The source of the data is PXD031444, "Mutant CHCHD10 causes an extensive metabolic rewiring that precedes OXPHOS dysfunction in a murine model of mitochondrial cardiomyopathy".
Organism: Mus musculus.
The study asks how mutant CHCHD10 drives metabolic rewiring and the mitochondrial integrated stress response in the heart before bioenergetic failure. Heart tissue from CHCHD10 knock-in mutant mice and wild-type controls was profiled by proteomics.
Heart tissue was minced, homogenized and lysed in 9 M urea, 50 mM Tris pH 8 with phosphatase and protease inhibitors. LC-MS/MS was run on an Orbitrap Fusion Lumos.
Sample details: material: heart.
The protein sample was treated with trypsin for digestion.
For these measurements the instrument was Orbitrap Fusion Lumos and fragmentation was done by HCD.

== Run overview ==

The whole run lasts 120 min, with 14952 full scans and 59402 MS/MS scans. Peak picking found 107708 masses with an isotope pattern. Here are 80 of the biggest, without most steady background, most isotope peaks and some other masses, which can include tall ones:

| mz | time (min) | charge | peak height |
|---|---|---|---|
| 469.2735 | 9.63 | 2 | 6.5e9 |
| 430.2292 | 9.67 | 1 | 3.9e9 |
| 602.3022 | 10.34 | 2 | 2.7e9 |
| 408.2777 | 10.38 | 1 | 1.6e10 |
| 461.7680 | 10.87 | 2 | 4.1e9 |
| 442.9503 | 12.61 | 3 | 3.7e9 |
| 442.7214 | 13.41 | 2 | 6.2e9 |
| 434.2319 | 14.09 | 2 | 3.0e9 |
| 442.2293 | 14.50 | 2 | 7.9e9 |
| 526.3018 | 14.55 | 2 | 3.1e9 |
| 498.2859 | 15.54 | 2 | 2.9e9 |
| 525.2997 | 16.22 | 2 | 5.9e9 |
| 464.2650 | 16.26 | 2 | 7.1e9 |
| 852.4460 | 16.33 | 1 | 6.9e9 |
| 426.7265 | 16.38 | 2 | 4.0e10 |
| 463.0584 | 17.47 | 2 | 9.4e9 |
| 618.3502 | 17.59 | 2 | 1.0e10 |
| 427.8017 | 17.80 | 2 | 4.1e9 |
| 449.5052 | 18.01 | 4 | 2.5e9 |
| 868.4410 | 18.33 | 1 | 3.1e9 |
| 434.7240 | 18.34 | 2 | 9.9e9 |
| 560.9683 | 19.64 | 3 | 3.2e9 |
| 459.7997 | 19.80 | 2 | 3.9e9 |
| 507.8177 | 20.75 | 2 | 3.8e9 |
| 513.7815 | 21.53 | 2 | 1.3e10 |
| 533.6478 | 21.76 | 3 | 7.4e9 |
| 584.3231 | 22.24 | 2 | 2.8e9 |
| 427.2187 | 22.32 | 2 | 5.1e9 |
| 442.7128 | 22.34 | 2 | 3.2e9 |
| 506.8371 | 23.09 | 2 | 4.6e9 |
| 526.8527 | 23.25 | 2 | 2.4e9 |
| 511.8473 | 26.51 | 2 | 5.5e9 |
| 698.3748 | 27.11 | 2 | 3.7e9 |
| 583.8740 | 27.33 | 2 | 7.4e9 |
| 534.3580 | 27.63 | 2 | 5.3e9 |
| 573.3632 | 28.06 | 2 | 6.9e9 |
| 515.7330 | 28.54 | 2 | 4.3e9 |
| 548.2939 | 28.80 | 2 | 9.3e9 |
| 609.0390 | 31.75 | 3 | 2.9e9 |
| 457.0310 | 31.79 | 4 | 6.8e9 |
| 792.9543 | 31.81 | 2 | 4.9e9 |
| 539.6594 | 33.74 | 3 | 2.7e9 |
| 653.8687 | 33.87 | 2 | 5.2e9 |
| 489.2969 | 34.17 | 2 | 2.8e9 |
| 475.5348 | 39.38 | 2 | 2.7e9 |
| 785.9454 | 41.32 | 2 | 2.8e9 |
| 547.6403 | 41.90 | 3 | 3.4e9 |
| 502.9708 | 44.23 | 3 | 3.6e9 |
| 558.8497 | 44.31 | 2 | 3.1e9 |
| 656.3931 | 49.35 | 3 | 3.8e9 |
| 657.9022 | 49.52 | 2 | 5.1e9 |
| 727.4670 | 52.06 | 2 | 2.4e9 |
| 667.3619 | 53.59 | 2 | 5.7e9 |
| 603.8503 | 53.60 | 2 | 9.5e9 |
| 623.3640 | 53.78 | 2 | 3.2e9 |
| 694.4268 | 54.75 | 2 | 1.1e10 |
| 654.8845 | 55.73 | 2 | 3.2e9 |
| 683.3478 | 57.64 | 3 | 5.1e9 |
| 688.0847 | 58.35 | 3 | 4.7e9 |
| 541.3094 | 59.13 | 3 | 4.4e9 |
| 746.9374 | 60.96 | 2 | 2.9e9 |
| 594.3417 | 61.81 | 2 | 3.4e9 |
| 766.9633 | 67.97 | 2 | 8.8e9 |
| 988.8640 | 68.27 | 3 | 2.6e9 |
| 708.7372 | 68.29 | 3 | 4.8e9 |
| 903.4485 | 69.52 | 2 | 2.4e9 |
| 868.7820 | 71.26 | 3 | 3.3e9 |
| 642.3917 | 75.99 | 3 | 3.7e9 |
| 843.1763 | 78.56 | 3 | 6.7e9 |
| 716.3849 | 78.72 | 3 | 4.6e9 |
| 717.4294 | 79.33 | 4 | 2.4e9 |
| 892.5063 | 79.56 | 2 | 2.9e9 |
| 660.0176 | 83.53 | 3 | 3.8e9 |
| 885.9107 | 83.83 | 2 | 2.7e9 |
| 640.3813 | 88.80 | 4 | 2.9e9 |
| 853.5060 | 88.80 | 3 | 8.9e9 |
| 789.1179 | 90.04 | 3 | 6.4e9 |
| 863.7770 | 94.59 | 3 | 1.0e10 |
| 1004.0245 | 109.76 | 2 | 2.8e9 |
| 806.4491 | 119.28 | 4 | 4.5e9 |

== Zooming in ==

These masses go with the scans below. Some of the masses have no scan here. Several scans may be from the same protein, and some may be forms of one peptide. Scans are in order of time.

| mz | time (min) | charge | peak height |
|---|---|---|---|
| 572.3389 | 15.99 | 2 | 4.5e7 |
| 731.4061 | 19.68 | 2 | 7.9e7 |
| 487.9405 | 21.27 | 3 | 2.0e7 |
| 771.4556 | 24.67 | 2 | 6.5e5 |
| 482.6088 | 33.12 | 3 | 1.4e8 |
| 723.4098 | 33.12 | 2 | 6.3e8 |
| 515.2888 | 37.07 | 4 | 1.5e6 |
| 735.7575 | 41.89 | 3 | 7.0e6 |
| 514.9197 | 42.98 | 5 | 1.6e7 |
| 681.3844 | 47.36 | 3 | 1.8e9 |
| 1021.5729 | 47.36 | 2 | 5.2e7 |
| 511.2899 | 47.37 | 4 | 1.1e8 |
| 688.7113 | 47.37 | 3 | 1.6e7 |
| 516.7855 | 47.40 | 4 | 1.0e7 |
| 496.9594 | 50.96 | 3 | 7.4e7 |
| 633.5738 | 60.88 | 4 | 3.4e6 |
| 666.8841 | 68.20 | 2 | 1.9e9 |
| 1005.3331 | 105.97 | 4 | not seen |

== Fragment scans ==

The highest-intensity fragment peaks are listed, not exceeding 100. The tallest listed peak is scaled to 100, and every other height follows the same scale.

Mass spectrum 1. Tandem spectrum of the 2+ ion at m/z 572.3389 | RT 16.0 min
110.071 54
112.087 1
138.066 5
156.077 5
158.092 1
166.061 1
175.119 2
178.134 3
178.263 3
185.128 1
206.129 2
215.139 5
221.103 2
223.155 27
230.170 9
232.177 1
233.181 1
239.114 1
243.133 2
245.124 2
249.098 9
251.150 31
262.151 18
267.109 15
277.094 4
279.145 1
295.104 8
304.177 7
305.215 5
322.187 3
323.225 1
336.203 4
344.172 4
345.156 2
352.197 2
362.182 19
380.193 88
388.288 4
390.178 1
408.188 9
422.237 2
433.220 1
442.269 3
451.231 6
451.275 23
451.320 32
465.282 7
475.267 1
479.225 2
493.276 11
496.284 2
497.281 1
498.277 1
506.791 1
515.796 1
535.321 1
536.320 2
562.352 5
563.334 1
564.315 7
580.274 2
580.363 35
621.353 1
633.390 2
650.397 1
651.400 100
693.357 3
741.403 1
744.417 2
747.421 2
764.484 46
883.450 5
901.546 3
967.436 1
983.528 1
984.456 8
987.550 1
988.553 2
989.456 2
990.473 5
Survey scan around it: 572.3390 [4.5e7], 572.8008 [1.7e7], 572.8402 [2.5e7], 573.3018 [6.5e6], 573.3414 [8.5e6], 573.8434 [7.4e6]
Peaks accounted for:
- 451.320: y1
- 580.363: y2
- 651.400: y3
- 764.484: y4
- 901.546: y5
- 451.275: y5^2+
- 515.796: y6^2+
- 243.133: b2
- 380.193: b3
- 493.276: b4
- 564.315: b5
- 693.357: b6
- 562.352: y2-H2O
- 633.390: y3-H2O
- 442.269: y5-H2O^2+
- 506.791: y6-H2O^2+
- 362.182: b3-H2O
- 475.267: b4-H2O
- 215.139: a2
- 352.197: a3
- 465.282: a4
- 536.320: a5
- 563.334: precursor-H2O^2+
- 185.128: internal LA
- 223.155: internal HL-CO
- 239.114: internal EH-CO
- 249.098: internal EH-H2O
- 251.150: internal HL
- 267.109: internal EH
- 322.187: internal HLA
- 451.231: internal EHLA
- 110.071: imm H
- 305.215: intact tag
Possible identities:
- LEHLAEK(tmtpro): confident, 99%
From: Alpha-actinin-2 (Actn2, Q9JI91)

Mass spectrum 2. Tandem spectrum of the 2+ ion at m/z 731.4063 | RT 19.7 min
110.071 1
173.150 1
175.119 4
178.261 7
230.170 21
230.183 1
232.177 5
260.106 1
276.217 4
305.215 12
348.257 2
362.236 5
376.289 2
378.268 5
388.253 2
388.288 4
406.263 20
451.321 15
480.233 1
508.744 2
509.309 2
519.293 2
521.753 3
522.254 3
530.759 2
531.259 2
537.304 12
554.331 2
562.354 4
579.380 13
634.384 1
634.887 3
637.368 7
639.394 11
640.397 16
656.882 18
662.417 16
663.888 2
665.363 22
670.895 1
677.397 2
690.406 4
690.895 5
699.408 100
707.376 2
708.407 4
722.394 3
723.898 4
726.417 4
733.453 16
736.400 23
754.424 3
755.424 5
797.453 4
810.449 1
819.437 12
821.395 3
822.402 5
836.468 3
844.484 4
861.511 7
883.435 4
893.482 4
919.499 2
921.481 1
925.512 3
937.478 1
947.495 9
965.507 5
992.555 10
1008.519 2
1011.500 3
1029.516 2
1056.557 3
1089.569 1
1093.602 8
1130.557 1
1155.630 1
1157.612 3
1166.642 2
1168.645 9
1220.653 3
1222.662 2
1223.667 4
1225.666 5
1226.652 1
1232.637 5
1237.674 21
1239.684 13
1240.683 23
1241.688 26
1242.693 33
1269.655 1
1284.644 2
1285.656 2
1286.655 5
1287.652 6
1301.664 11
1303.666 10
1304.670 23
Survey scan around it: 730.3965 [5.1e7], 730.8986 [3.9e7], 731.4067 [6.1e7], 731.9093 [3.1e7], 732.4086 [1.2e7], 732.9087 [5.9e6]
Peaks accounted for:
- 451.321: y1
- 579.380: y2
- 726.417: y3
- 797.453: y4
- 925.512: y5
- 1056.557: y6
- 406.263: b1
- 537.304: b2
- 665.363: b3
- 736.400: b4
- 883.435: b5
- 1011.500: b6
- 562.354: y2-NH3
- 662.417: y3-CH4SO
- 708.407: y3-H2O
- 733.453: y4-CH4SO
- 861.511: y5-CH4SO
- 992.555: y6-CH4SO
- 519.293: b2-H2O
- 819.437: b5-CH4SO
- 947.495: b6-CH4SO
- 378.268: a1
- 509.309: a2
- 637.368: a3
- 699.408: precursor-CH4SO^2+
- 305.215: intact tag
Possible identities:
- (tmtpro)-TMQAM(ox)QK(tmtpro): confident, 99%
From: Alpha-actinin-2 (Actn2, Q9JI91)

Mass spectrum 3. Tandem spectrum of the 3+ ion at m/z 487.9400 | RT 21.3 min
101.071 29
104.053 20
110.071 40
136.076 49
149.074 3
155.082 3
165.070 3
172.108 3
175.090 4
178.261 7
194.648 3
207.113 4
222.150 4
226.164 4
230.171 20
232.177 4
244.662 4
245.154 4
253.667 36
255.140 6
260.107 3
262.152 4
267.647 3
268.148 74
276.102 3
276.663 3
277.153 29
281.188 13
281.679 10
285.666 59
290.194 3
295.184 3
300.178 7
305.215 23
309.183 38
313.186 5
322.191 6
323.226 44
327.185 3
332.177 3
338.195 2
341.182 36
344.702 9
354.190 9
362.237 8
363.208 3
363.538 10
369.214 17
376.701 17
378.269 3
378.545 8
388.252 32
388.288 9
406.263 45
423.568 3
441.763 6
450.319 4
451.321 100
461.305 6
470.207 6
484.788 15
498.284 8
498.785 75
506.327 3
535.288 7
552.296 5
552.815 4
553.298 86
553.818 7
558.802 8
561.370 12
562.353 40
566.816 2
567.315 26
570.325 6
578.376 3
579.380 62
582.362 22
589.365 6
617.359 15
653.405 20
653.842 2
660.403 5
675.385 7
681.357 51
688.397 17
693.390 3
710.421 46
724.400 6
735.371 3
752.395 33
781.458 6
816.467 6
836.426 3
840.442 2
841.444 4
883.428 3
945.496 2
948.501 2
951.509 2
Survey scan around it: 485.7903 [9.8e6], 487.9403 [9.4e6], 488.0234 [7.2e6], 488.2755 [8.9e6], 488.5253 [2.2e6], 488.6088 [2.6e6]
Same neutral mass as scan 2, in a different charge state, but 2 min later. A modification may sit on another residue here, which would move the fragments between the two sites. Recurring here: scan 2's b1, b5, y1 and y2.
Peaks accounted for:
- 451.321: y1
- 226.164: y1^2+
- 579.380: y2
- 290.194: y2^2+
- 710.421: y3
- 781.458: y4
- 406.263: b1
- 553.298: b2
- 681.357: b3
- 752.395: b4
- 883.428: b5
- 561.370: y2-H2O
- 562.353: y2-NH3
- 281.679: y2-NH3^2+
- 693.390: y3-NH3
- 535.288: b2-H2O
- 617.359: b3-CH4SO
- 688.397: b4-CH4SO
- 735.371: b4-NH3
- 378.269: a1
- 724.400: a4
- 101.071: imm Q
- 104.053: imm M
- 305.215: intact tag
Possible identities:
- (tmtpro)-TM(ox)QAMQK(tmtpro): confident, 99%
From: Alpha-actinin-2 (Actn2, Q9JI91)

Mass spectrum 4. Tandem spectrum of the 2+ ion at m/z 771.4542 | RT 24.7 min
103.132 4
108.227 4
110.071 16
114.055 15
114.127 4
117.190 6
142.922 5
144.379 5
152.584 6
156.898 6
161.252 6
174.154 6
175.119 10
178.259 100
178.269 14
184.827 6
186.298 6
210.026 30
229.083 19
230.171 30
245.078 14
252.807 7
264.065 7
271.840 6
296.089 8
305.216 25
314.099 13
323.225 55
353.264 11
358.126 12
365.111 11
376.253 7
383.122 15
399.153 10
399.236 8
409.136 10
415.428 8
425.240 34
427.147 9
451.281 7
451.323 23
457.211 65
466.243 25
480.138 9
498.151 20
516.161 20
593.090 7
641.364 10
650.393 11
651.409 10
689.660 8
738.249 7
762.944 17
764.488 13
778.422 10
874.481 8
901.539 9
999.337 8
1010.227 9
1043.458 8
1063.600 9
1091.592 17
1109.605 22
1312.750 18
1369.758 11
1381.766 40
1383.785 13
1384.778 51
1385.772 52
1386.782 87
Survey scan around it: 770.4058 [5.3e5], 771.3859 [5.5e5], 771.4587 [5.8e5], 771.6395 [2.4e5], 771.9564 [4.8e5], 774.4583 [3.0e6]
Compared with scan 1, the neutral mass is about 398.23 Da heavier. Shared peaks include that scan's y1, y3, y4, y5 and y5^2+. Shifted by that mass: scan 1's b2 to 641.364 (b5 here), b3 to 778.422 (b6 here), b6 to 1091.592 (b9 here).
Peaks accounted for:
- 451.323: y1
- 651.409: y3
- 764.488: y4
- 901.539: y5
- 451.281: y5^2+
- 650.393: y8^2+
- 399.236: b3
- 641.364: b5
- 778.422: b6
- 1091.592: b9
- 874.481: b7-NH3
- 1063.600: a9
- 762.944: precursor-NH3^2+
- 110.071: imm H
- 305.216: intact tag
Possible identities:
- LERLEHLAEK(tmtpro): leaning, 80%
- other: doubtful, 20%
From: Alpha-actinin-2 (Actn2, Q9JI91), if the peptide is right

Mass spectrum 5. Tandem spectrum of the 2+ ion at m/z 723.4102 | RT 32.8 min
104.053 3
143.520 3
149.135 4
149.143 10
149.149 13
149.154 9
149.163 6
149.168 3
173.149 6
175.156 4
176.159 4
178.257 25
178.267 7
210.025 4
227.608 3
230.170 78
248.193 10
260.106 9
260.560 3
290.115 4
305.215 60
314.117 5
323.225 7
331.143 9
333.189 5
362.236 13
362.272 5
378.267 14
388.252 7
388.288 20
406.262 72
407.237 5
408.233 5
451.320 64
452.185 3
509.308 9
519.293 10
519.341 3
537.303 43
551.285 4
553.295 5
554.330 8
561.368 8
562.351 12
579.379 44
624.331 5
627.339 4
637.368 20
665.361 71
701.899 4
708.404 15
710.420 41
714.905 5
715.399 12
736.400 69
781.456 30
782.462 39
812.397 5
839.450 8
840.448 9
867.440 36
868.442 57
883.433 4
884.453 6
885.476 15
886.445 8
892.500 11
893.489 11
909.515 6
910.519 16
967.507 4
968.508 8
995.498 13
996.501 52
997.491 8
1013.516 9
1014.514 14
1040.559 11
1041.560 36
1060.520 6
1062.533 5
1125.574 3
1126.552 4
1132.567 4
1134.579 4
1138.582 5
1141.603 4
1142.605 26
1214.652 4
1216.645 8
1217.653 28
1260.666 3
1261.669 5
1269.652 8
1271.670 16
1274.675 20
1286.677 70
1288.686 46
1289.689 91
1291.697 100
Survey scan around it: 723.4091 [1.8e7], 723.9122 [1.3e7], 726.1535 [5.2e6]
Relative to scan 2, the neutral mass is about 15.99 Da lighter. The peaks in common include scan 2's b1, b2, b3, b4, y1 and y2. Moved by the same mass: that scan's b5 to 867.440, b6 to 995.498, y3 to 710.420, y4 to 781.456, y5 to 909.515.
Peaks accounted for:
- 451.320: y1
- 579.379: y2
- 710.420: y3
- 781.456: y4
- 909.515: y5
- 1040.559: y6
- 406.262: b1
- 537.303: b2
- 665.361: b3
- 736.400: b4
- 867.440: b5
- 995.498: b6
- 561.368: y2-H2O
- 562.351: y2-NH3
- 519.293: b2-H2O
- 378.267: a1
- 509.308: a2
- 637.368: a3
- 708.404: a4
- 839.450: a5
- 967.507: a6
- 331.143: internal MQA
- 104.053: imm M
- 305.215: intact tag
- 840.448: a5 iso1
Possible identities:
- (tmtpro)-TMQAMQK(tmtpro): confident, 99%
From: Alpha-actinin-2 (Actn2, Q9JI91)

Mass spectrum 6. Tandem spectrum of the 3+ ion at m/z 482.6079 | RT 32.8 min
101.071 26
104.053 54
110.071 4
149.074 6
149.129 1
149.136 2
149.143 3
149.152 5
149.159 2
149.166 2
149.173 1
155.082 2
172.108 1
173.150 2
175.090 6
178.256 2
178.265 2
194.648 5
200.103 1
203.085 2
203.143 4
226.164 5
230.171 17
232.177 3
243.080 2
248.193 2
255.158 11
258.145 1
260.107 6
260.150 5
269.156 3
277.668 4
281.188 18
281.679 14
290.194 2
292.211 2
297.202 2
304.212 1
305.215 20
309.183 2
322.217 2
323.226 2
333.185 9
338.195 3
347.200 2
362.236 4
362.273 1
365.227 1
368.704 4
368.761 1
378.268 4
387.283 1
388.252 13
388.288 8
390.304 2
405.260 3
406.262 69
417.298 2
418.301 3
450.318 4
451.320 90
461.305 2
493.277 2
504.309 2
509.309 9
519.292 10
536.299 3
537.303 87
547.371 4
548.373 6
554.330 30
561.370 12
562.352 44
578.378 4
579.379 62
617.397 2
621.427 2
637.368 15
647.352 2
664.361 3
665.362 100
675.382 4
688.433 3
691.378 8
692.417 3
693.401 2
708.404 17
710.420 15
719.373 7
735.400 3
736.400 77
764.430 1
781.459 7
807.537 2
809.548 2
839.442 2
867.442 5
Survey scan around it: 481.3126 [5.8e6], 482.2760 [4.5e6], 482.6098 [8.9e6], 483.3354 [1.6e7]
The same neutral mass as scan 5, in a different charge state and at about the same time. Recurring here: scan 5's b2, b3, b4, b5, y1, y2, y3 and y4.
Peaks accounted for:
- 451.320: y1
- 226.164: y1^2+
- 579.379: y2
- 290.194: y2^2+
- 710.420: y3
- 781.459: y4
- 406.262: b1
- 537.303: b2
- 665.362: b3
- 736.400: b4
- 867.442: b5
- 561.370: y2-H2O
- 562.352: y2-NH3
- 281.679: y2-NH3^2+
- 347.200: y3-NH3^2+
- 764.430: y4-NH3
- 519.292: b2-H2O
- 647.352: b3-H2O
- 719.373: b4-NH3
- 378.268: a1
- 509.309: a2
- 637.368: a3
- 708.404: a4
- 839.442: a5
- 172.108: internal QA-CO
- 175.090: internal AM-CO
- 200.103: internal QA
- 203.085: internal AM
- 260.107: internal MQ
- 101.071: imm Q
- 104.053: imm M
- 305.215: intact tag
Possible identities:
- (tmtpro)-TMQAMQK(tmtpro): confident, 99%
From: Alpha-actinin-2 (Actn2, Q9JI91)

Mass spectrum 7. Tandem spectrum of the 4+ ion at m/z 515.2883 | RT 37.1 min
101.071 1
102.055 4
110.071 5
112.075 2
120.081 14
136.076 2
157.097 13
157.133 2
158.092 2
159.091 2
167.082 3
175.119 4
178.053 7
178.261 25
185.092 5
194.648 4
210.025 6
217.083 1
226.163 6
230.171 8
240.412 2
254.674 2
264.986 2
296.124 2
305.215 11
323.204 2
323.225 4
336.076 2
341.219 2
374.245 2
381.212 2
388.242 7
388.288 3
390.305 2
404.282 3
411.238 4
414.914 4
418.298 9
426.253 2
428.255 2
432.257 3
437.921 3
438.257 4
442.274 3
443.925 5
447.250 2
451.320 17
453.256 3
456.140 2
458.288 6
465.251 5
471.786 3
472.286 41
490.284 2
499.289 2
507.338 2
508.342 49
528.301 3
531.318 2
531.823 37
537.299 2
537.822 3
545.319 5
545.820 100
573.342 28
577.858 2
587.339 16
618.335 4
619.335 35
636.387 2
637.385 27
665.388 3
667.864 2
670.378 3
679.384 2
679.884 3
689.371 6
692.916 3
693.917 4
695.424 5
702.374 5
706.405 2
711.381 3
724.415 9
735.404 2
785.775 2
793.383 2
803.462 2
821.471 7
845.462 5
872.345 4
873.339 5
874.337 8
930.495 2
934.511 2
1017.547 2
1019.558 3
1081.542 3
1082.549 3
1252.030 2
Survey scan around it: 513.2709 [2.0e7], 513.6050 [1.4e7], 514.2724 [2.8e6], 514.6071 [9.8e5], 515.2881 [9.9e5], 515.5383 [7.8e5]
Peaks accounted for:
- 451.320: y1
- 226.163: y1^2+
- 508.342: y2
- 254.674: y2^2+
- 637.385: y3
- 724.415: y4
- 821.471: y5
- 411.238: y5^2+
- 418.298: b1
- 388.242: b4^2+
- 472.286: b6^2+
- 545.820: b7^2+
- 619.335: b8^2+
- 667.864: b9^2+
- 711.381: b10^2+
- 706.405: y4-H2O
- 803.462: y5-H2O
- 428.255: b5-NH3^2+
- 702.374: b10-H2O^2+
- 390.305: a1
- 499.289: precursor-CH4SO^4+
- 157.097: internal PS-CO
- 167.082: internal PS-H2O
- 185.092: internal PS
- 217.083: internal SE
- 102.055: imm E
- 120.081: imm F
- 305.215: intact tag
Possible identities:
- (tmtpro)-ISNRPAFM(ox)PSEGK(tmtpro): confident, 99%
From: Alpha-actinin-2 (Actn2, Q9JI91)

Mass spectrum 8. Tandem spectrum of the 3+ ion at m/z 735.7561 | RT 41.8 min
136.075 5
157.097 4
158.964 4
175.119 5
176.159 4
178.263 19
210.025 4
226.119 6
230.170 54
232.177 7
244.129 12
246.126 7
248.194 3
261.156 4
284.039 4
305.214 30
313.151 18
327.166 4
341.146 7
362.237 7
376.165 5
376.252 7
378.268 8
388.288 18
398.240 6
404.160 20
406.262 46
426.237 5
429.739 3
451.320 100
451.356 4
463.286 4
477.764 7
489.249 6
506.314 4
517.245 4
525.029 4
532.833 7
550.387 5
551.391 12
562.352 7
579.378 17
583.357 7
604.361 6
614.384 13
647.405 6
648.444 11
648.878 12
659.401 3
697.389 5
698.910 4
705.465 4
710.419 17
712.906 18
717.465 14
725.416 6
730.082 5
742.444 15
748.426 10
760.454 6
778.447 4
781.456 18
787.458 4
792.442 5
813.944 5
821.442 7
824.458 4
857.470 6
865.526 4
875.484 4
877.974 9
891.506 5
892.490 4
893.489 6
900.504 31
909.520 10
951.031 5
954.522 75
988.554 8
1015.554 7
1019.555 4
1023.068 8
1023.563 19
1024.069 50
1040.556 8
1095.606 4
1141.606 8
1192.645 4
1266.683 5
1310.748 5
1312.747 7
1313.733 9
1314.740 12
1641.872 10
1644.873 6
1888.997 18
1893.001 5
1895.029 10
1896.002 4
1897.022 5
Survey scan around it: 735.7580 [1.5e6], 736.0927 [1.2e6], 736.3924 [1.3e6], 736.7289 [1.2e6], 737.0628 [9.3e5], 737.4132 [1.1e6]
Relative to scan 5, the neutral mass is about 759.44 Da heavier. The peaks in common include that scan's b1, y1, y2, y3, y4, y5 and y6.
Peaks accounted for:
- 451.320: y1
- 579.378: y2
- 710.419: y3
- 781.456: y4
- 909.520: y5
- 1040.556: y6
- 1141.606: y7
- 787.458: y8^2+
- 900.504: y10^2+
- 406.262: b1
- 532.833: b4^2+
- 583.357: b5^2+
- 648.878: b6^2+
- 712.906: b7^2+
- 748.426: b8^2+
- 813.944: b9^2+
- 877.974: b10^2+
- 562.352: y2-NH3
- 892.490: y5-NH3
- 778.447: y8-H2O^2+
- 891.506: y10-H2O^2+
- 378.268: a1
- 604.361: a3
- 730.082: precursor-NH3^3+
- 659.401: internal PEK(tmtpro)
- 760.454: internal PEK(tmtpro)T
- 1019.555: internal PEK(tmtpro)TMQ
- 305.214: intact tag
Possible identities:
- (tmtpro)-TPEK(tmtpro)TMQAMQK(tmtpro): confident, 99%
From: Alpha-actinin-2 (Actn2, Q9JI91)

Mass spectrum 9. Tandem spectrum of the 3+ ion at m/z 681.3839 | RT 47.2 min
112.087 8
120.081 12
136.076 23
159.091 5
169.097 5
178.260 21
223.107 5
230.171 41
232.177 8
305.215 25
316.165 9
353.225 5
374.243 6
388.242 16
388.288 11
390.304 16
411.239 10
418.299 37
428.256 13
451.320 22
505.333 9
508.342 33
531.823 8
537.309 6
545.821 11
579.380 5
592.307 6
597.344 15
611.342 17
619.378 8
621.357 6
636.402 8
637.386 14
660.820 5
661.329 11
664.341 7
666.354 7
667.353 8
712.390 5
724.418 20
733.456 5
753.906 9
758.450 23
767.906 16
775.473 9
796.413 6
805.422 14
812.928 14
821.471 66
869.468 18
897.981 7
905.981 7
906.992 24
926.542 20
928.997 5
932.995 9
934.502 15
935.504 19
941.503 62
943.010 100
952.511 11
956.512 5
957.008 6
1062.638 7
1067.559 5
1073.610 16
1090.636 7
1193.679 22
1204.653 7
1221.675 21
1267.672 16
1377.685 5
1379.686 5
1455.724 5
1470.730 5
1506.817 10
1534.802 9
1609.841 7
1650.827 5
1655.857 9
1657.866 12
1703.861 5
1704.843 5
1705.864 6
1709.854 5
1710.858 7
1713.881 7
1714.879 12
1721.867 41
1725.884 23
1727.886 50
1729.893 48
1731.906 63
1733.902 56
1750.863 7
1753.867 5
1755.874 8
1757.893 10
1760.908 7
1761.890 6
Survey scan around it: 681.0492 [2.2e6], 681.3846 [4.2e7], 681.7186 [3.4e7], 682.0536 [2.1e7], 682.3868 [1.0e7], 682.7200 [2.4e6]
Compared with scan 7, the neutral mass is about 15.99 Da lighter. Shared peaks include scan 7's b4^2+, b7^2+, y1, y2, y3, y4, y5 and y5^2+. Shifted by that mass, divided by the ion's charge: that scan's b8^2+ to 611.342.
Peaks accounted for:
- 451.320: y1
- 508.342: y2
- 637.386: y3
- 724.418: y4
- 821.471: y5
- 411.239: y5^2+
- 952.511: y6
- 1267.672: y9
- 712.390: y10^2+
- 812.928: y12^2+
- 418.299: b1
- 505.333: b2
- 619.378: b3
- 775.473: b4
- 388.242: b4^2+
- 1090.636: b7
- 545.821: b7^2+
- 1221.675: b8
- 611.342: b8^2+
- 1534.802: b11
- 767.906: b11^2+
- 796.413: b12^2+
- 934.502: y6-H2O
- 758.450: b4-NH3
- 428.256: b5-NH3^2+
- 926.542: b6-NH3
- 1073.610: b7-NH3
- 537.309: b7-NH3^2+
- 1204.653: b8-NH3
- 390.304: a1
- 1062.638: a7
- 1193.679: a8
- 1506.817: a11
- 316.165: internal PAF
- 112.087: imm R-NH3
- 120.081: imm F
- 305.215: intact tag
Possible identities:
- (tmtpro)-ISNRPAFMPSEGK(tmtpro): confident, 99%
From: Alpha-actinin-2 (Actn2, Q9JI91)

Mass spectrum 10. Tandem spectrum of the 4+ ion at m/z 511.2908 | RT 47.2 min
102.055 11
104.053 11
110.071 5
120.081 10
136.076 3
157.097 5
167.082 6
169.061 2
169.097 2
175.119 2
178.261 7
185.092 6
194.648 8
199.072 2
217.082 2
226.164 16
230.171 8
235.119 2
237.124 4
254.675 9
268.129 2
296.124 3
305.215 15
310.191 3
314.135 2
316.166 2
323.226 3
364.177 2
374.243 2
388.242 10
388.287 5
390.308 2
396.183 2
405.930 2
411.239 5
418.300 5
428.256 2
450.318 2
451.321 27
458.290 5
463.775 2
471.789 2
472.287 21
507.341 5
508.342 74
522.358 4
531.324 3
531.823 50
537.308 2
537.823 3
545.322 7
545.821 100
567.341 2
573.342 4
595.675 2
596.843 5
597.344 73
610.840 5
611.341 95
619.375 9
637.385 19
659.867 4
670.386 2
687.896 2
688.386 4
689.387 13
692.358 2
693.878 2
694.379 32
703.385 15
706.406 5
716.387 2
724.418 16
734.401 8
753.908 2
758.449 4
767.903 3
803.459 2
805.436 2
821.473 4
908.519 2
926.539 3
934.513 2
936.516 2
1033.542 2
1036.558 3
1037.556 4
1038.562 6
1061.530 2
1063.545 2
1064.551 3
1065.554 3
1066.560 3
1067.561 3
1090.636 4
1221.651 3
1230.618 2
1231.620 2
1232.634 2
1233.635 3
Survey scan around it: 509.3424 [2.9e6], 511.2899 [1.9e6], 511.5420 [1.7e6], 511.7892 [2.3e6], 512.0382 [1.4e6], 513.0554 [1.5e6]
Same neutral mass as scan 9, at another charge and at about the same time. Shared peaks include scan 9's b8^2+, b11^2+, y1, y2, y3, y4, y5 and y5^2+.
Peaks accounted for:
- 451.321: y1
- 226.164: y1^2+
- 508.342: y2
- 254.675: y2^2+
- 637.385: y3
- 724.418: y4
- 821.473: y5
- 411.239: y5^2+
- 418.300: b1
- 619.375: b3
- 388.242: b4^2+
- 472.287: b6^2+
- 1090.636: b7
- 545.821: b7^2+
- 611.341: b8^2+
- 659.867: b9^2+
- 703.385: b10^2+
- 767.903: b11^2+
- 310.191: y3-H2O^2+
- 706.406: y4-H2O
- 803.459: y5-H2O
- 758.449: b4-NH3
- 428.256: b5-NH3^2+
- 926.539: b6-NH3
- 463.775: b6-NH3^2+
- 537.308: b7-NH3^2+
- 694.379: b10-H2O^2+
- 390.308: a1
- 157.097: internal PS-CO
- 167.082: internal PS-H2O
- 169.097: internal PA
- 185.092: internal PS
- 199.072: internal SE-H2O
- 217.082: internal SE
- 296.124: internal PSE-H2O
- 314.135: internal PSE
- 316.166: internal PAF
- 102.055: imm E
- 104.053: imm M
- 120.081: imm F
- 305.215: intact tag
Possible identities:
- (tmtpro)-ISNRPAFMPSEGK(tmtpro): confident, 99%
From: Alpha-actinin-2 (Actn2, Q9JI91)

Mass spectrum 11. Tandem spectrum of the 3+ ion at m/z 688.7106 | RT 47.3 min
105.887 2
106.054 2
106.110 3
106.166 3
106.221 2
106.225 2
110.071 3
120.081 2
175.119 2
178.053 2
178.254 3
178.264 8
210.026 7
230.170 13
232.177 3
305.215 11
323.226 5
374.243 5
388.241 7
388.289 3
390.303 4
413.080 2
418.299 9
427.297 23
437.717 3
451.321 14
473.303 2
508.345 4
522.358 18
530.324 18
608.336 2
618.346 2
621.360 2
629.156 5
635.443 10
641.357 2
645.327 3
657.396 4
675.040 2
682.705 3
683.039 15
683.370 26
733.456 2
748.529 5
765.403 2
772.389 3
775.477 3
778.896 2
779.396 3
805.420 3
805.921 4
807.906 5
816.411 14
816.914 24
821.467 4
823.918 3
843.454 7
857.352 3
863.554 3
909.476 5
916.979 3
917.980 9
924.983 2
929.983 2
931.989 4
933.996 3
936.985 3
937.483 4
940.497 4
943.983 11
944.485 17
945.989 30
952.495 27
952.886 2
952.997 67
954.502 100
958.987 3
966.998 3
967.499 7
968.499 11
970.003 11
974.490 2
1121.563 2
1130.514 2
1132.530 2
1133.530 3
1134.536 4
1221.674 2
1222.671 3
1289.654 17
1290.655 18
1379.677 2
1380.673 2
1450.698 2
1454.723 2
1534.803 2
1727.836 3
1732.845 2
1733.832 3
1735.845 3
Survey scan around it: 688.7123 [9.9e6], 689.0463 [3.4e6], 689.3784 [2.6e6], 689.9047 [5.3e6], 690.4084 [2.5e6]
Peaks accounted for:
- 451.321: y1
- 508.345: y2
- 843.454: y5
- 974.490: y6
- 1121.563: y7
- 1289.654: y9
- 645.327: y9^2+
- 823.918: y12^2+
- 418.299: b1
- 775.477: b4
- 388.241: b4^2+
- 1221.674: b8
- 778.896: b11^2+
- 641.357: y3-H2O
- 390.303: a1
- 682.705: precursor-H2O^3+
- 683.039: precursor-NH3^3+
- 120.081: imm F
- 305.215: intact tag
- 683.370: precursor-NH3^3+ iso1
- 779.396: b11^2+ iso1
- 1290.655: y9 iso1
Possible identities:
- (tmtpro)-ISNRPAFMPSEGK(tmtpro) plus a sodium ion in place of a proton (+21.982 Da), site not determined: tentative, 40%
- other: tentative, 60%
From: Alpha-actinin-2 (Actn2, Q9JI91), if the peptide is right

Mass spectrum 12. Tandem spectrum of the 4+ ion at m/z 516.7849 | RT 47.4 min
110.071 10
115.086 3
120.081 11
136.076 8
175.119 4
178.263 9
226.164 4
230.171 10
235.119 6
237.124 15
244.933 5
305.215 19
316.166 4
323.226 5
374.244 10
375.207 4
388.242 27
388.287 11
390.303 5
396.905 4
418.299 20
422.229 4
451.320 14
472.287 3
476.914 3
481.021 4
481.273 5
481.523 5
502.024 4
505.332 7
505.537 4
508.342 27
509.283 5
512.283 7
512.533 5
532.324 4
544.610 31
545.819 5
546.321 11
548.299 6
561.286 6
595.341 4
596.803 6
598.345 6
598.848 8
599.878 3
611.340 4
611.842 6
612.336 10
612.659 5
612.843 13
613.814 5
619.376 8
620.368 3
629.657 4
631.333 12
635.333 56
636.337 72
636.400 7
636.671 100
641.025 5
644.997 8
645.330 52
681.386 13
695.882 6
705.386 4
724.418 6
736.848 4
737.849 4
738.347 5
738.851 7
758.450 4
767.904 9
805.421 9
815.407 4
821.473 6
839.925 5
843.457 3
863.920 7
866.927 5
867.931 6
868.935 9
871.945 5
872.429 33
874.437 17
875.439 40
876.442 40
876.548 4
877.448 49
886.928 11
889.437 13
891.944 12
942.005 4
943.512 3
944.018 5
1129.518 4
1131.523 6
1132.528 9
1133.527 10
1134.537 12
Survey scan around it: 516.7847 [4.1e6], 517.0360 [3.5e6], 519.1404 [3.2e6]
Relative to scan 10, this peptide measures about 21.98 Da heavier. The peaks in common include that scan's b3, b4^2+, b6^2+, b7^2+, b8^2+, y1, y1^2+ and y2. Shifted by that mass, divided by the ion's charge: that scan's y5 to 843.457, y5^2+ to 422.229.
Peaks accounted for:
- 451.320: y1
- 226.164: y1^2+
- 508.342: y2
- 843.457: y5
- 422.229: y5^2+
- 561.286: y7^2+
- 596.803: y8^2+
- 645.330: y9^2+
- 418.299: b1
- 505.332: b2
- 619.376: b3
- 388.242: b4^2+
- 472.287: b6^2+
- 545.819: b7^2+
- 611.340: b8^2+
- 815.407: y12-NH3^2+
- 758.450: b4-NH3
- 390.303: a1
- 512.283: precursor-H2O^4+
- 512.533: precursor-NH3^4+
- 120.081: imm F
- 305.215: intact tag
Possible identities:
- (tmtpro)-ISNRPAFMPSEGK(tmtpro) plus a sodium ion in place of a proton (+21.982 Da), site not determined: fairly confident, 90%
From: Alpha-actinin-2 (Actn2, Q9JI91)

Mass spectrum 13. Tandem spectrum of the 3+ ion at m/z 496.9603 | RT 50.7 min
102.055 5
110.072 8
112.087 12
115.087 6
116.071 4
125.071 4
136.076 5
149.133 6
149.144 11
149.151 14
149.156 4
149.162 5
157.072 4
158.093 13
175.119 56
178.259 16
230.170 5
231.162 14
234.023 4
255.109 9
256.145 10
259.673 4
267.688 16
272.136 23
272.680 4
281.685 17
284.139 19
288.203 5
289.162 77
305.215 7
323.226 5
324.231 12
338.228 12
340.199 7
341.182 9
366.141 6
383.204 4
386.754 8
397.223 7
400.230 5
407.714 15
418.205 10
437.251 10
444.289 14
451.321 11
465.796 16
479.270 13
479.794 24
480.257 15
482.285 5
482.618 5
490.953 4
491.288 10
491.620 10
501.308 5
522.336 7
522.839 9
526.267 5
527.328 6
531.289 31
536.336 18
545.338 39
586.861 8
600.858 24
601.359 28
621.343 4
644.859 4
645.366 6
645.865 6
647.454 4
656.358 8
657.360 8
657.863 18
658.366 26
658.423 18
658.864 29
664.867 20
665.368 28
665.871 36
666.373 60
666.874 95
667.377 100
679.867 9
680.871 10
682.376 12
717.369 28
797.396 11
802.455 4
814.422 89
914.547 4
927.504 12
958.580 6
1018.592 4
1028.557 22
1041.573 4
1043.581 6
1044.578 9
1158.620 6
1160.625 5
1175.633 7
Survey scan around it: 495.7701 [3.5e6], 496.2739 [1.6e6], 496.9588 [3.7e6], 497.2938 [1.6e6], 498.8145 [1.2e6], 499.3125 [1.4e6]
Peaks accounted for:
- 175.119: y1
- 289.162: y2
- 418.205: y3
- 531.289: y4
- 717.369: y5
- 814.422: y6
- 407.714: y6^2+
- 927.504: y7
- 1028.557: y8
- 231.162: b1^2+
- 281.685: b2^2+
- 338.228: b3^2+
- 386.754: b4^2+
- 958.580: b5
- 479.794: b5^2+
- 536.336: b6^2+
- 600.858: b7^2+
- 158.093: y1-NH3
- 272.136: y2-NH3
- 797.396: y6-NH3
- 545.338: b2-NH3
- 272.680: b2-H2O^2+
- 658.423: b3-NH3
- 527.328: b6-H2O^2+
- 647.454: a3
- 490.953: precursor-H2O^3+
- 491.288: precursor-NH3^3+
- 397.223: internal IPW
- 526.267: internal PWLE
- 102.055: imm E
- 112.087: imm R-NH3
- 305.215: intact tag
- 491.620: precursor-NH3^3+ iso1
- 601.359: b7^2+ iso1
Possible identities:
- (tmtpro)-RTIPWLENR: confident, 99%
From: Alpha-actinin-2 (Actn2, Q9JI91) (or a close relative)

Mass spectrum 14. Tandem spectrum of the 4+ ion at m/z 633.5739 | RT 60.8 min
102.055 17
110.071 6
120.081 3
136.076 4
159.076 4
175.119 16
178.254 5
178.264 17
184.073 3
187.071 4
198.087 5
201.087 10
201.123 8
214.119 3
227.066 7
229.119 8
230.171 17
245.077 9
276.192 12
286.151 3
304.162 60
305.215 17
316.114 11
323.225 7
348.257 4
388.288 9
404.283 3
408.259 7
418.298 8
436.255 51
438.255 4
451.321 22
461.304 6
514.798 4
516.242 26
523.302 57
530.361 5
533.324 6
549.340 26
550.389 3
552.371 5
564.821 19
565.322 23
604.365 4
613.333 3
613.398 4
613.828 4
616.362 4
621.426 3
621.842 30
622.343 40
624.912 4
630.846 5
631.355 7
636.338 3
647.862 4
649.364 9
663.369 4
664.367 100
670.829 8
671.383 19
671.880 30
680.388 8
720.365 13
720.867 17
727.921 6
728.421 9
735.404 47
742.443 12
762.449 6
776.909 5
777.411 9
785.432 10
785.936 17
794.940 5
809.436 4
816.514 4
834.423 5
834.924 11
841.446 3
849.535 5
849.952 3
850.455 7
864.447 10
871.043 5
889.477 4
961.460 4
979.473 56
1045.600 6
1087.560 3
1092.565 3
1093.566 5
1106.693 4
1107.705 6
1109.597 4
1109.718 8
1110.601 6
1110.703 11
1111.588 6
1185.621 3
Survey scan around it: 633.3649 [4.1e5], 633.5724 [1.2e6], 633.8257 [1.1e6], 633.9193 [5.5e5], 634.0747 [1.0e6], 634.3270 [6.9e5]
Peaks accounted for:
- 175.119: y1
- 304.162: y2
- 516.242: y4
- 1045.600: y6
- 523.302: y6^2+
- 670.829: y8^2+
- 720.365: y9^2+
- 776.909: y10^2+
- 834.423: y11^2+
- 436.255: b1
- 549.340: b2
- 664.367: b3
- 735.404: b4
- 864.447: b5
- 979.473: b6
- 1092.565: b7
- 286.151: y2-H2O
- 564.821: y7-H3PO4^2+
- 621.842: y8-H3PO4^2+
- 671.383: y9-H3PO4^2+
- 727.921: y10-H3PO4^2+
- 785.432: y11-H3PO4^2+
- 849.952: y12-H3PO4^2+
- 961.460: b6-H2O
- 408.259: a1
- 159.076: internal DA-CO
- 187.071: internal DA
- 201.087: internal AE
- 201.123: internal LD-CO
- 214.119: internal VN
- 227.066: internal ED-H2O
- 229.119: internal LD
- 245.077: internal ED
- 316.114: internal DAE
- 530.361: internal PK(tmtpro)
- 742.443: internal PK(tmtpro)PD
- 102.055: imm E
- 305.215: intact tag
- 565.322: y7-H3PO4^2+ iso1
- 622.343: y8-H3PO4^2+ iso1
- 671.880: y9-H3PO4^2+ iso1
- 720.867: y9^2+ iso1
- 728.421: y10-H3PO4^2+ iso1
- 777.411: y10^2+ iso1
- 785.936: y11-H3PO4^2+ iso1
Possible identities:
- (tmtpro)-MLDAEDIVNT(ph)PK(tmtpro)PDER: confident, 99%
From: Alpha-actinin-2 (Actn2, Q9JI91)

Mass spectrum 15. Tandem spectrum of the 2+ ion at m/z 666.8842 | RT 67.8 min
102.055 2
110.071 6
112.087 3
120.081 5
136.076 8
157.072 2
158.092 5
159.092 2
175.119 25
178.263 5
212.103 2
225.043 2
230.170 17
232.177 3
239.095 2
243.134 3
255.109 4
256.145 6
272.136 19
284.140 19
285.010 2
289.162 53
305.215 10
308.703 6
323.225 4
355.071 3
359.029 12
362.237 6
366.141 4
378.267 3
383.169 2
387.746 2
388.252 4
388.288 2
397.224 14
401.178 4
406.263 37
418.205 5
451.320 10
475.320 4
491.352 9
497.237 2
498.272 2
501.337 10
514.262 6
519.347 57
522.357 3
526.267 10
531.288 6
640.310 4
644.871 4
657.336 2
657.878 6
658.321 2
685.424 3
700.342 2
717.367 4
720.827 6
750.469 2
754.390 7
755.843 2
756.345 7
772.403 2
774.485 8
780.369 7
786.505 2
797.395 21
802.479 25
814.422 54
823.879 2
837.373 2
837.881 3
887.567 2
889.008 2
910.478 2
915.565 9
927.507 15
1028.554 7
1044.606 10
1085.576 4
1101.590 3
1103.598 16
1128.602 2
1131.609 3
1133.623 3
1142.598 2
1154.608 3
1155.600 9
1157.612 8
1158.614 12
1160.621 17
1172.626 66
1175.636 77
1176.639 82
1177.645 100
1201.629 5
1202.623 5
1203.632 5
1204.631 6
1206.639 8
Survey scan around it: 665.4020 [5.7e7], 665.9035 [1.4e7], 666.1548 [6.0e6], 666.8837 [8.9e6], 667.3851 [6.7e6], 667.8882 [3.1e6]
Against scan 13, the neutral mass is about 156.11 Da lighter. Shared peaks include that scan's y1, y2, y3, y4, y5, y6 and y7. Moved by the same mass: that scan's b5 to 802.479 (b4 here).
Peaks accounted for:
- 175.119: y1
- 289.162: y2
- 418.205: y3
- 531.288: y4
- 717.367: y5
- 814.422: y6
- 927.507: y7
- 406.263: b1
- 519.347: b2
- 802.479: b4
- 915.565: b5
- 1044.606: b6
- 158.092: y1-NH3
- 272.136: y2-NH3
- 401.178: y3-NH3
- 514.262: y4-NH3
- 700.342: y5-NH3
- 797.395: y6-NH3
- 910.478: y7-NH3
- 501.337: b2-H2O
- 378.267: a1
- 491.352: a2
- 774.485: a4
- 887.567: a5
- 657.878: precursor-H2O^2+
- 397.224: internal IPW
- 526.267: internal PWLE
- 640.310: internal PWLEN
- 102.055: imm E
- 112.087: imm R-NH3
- 159.092: imm W
- 305.215: intact tag
Possible identities:
- (tmtpro)-TIPWLENR: confident, 99%
From: Alpha-actinin-2 (Actn2, Q9JI91) (or a close relative)

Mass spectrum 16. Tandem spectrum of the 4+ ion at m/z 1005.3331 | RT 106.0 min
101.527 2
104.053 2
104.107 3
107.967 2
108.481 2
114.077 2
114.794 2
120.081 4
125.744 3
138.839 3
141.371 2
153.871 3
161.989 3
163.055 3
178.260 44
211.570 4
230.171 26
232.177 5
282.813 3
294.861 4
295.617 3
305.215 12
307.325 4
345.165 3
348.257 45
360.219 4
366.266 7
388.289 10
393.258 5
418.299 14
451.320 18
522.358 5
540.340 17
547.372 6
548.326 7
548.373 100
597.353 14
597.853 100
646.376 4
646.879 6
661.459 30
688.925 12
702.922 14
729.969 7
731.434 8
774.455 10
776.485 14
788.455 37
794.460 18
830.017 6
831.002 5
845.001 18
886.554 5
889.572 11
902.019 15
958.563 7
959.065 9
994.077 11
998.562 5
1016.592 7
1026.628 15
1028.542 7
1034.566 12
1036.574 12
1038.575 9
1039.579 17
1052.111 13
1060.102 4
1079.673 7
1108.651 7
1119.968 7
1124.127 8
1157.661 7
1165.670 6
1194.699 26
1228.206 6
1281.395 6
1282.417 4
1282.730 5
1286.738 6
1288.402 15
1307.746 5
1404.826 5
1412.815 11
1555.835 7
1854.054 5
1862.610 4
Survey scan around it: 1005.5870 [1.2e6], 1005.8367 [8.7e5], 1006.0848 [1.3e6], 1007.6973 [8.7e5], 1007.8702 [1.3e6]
Peaks accounted for:
- 451.320: y1
- 548.373: y2
- 661.459: y3
- 776.485: y4
- 889.572: y5
- 1026.628: y6
- 729.969: y7^2+
- 830.017: y9^2+
- 886.554: y10^2+
- 1016.592: y12^2+
- 1052.111: y13^2+
- 1108.651: y14^2+
- 1165.670: y15^2+
- 1307.746: y18^2+
- 1412.815: y20^2+
- 418.299: b1
- 1079.673: b4
- 540.340: b4^2+
- 1194.699: b5
- 597.853: b5^2+
- 646.376: b6^2+
- 1404.826: b7
- 702.922: b7^2+
- 731.434: b8^2+
- 788.455: b9^2+
- 845.001: b10^2+
- 902.019: b11^2+
- 958.563: b12^2+
- 994.077: b13^2+
- 1124.127: b15^2+
- 1119.968: b22^3+
- 1157.661: b23^3+
- 104.053: imm M
- 305.215: intact tag
- 646.879: b6^2+ iso1
- 959.065: b12^2+ iso1
Possible identities:
- (tmtpro)-LNK(tmtpro)DDPIGNINLAMEIAEK(tmtpro)HLDIPK(tmtpro): confident, 99%
From: Alpha-actinin-2 (Actn2, Q9JI91)

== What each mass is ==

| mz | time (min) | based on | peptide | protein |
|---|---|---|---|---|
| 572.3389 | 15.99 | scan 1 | LEHLAEK(tmtpro) | Actn2 |
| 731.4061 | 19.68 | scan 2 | (tmtpro)-TMQAM(ox)QK(tmtpro) | Actn2 |
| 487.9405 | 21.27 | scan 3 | (tmtpro)-TM(ox)QAMQK(tmtpro) | Actn2 |
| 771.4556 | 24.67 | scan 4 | LERLEHLAEK(tmtpro) (uncertain) | Actn2, if the peptide is right |
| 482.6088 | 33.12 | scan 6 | (tmtpro)-TMQAMQK(tmtpro) | Actn2 |
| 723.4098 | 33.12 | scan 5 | (tmtpro)-TMQAMQK(tmtpro) | Actn2 |
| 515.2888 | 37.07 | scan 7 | (tmtpro)-ISNRPAFM(ox)PSEGK(tmtpro) | Actn2 |
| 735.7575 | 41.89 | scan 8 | (tmtpro)-TPEK(tmtpro)TMQAMQK(tmtpro) | Actn2 |
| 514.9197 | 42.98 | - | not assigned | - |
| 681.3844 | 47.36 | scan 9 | (tmtpro)-ISNRPAFMPSEGK(tmtpro) | Actn2 |
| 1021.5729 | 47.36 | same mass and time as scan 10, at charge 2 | (tmtpro)-ISNRPAFMPSEGK(tmtpro) | Actn2 |
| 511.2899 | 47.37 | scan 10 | (tmtpro)-ISNRPAFMPSEGK(tmtpro) | Actn2 |
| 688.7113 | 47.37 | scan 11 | (tmtpro)-ISNRPAFMPSEGK(tmtpro), carrying a sodium ion in place of a proton (+21.982 Da) at an undetermined site (only a guess) | Actn2, if the peptide is right |
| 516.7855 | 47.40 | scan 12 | (tmtpro)-ISNRPAFMPSEGK(tmtpro) and a sodium ion in place of a proton (+21.982 Da), position not fixed by the fragments | Actn2 |
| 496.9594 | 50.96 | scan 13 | (tmtpro)-RTIPWLENR | Actn2 (or a close relative) |
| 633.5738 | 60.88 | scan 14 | (tmtpro)-MLDAEDIVNT(ph)PK(tmtpro)PDER | Actn2 |
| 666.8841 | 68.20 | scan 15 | (tmtpro)-TIPWLENR | Actn2 (or a close relative) |
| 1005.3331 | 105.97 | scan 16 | (tmtpro)-LNK(tmtpro)DDPIGNINLAMEIAEK(tmtpro)HLDIPK(tmtpro) | Actn2 |

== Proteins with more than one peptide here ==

- Scans 1, 2, 3, 5, 6, 7, 8, 9, 10, 12, 13, 14, 15 and 16: 8 peptides of Alpha-actinin-2 (Actn2, Q9JI91). These scans cover residues 203-243, 299-318, 354-366 and 399-405 of its 894 residues. 2 of the peptides could also come from a close relative. Scans 4 and 11 may belong here too.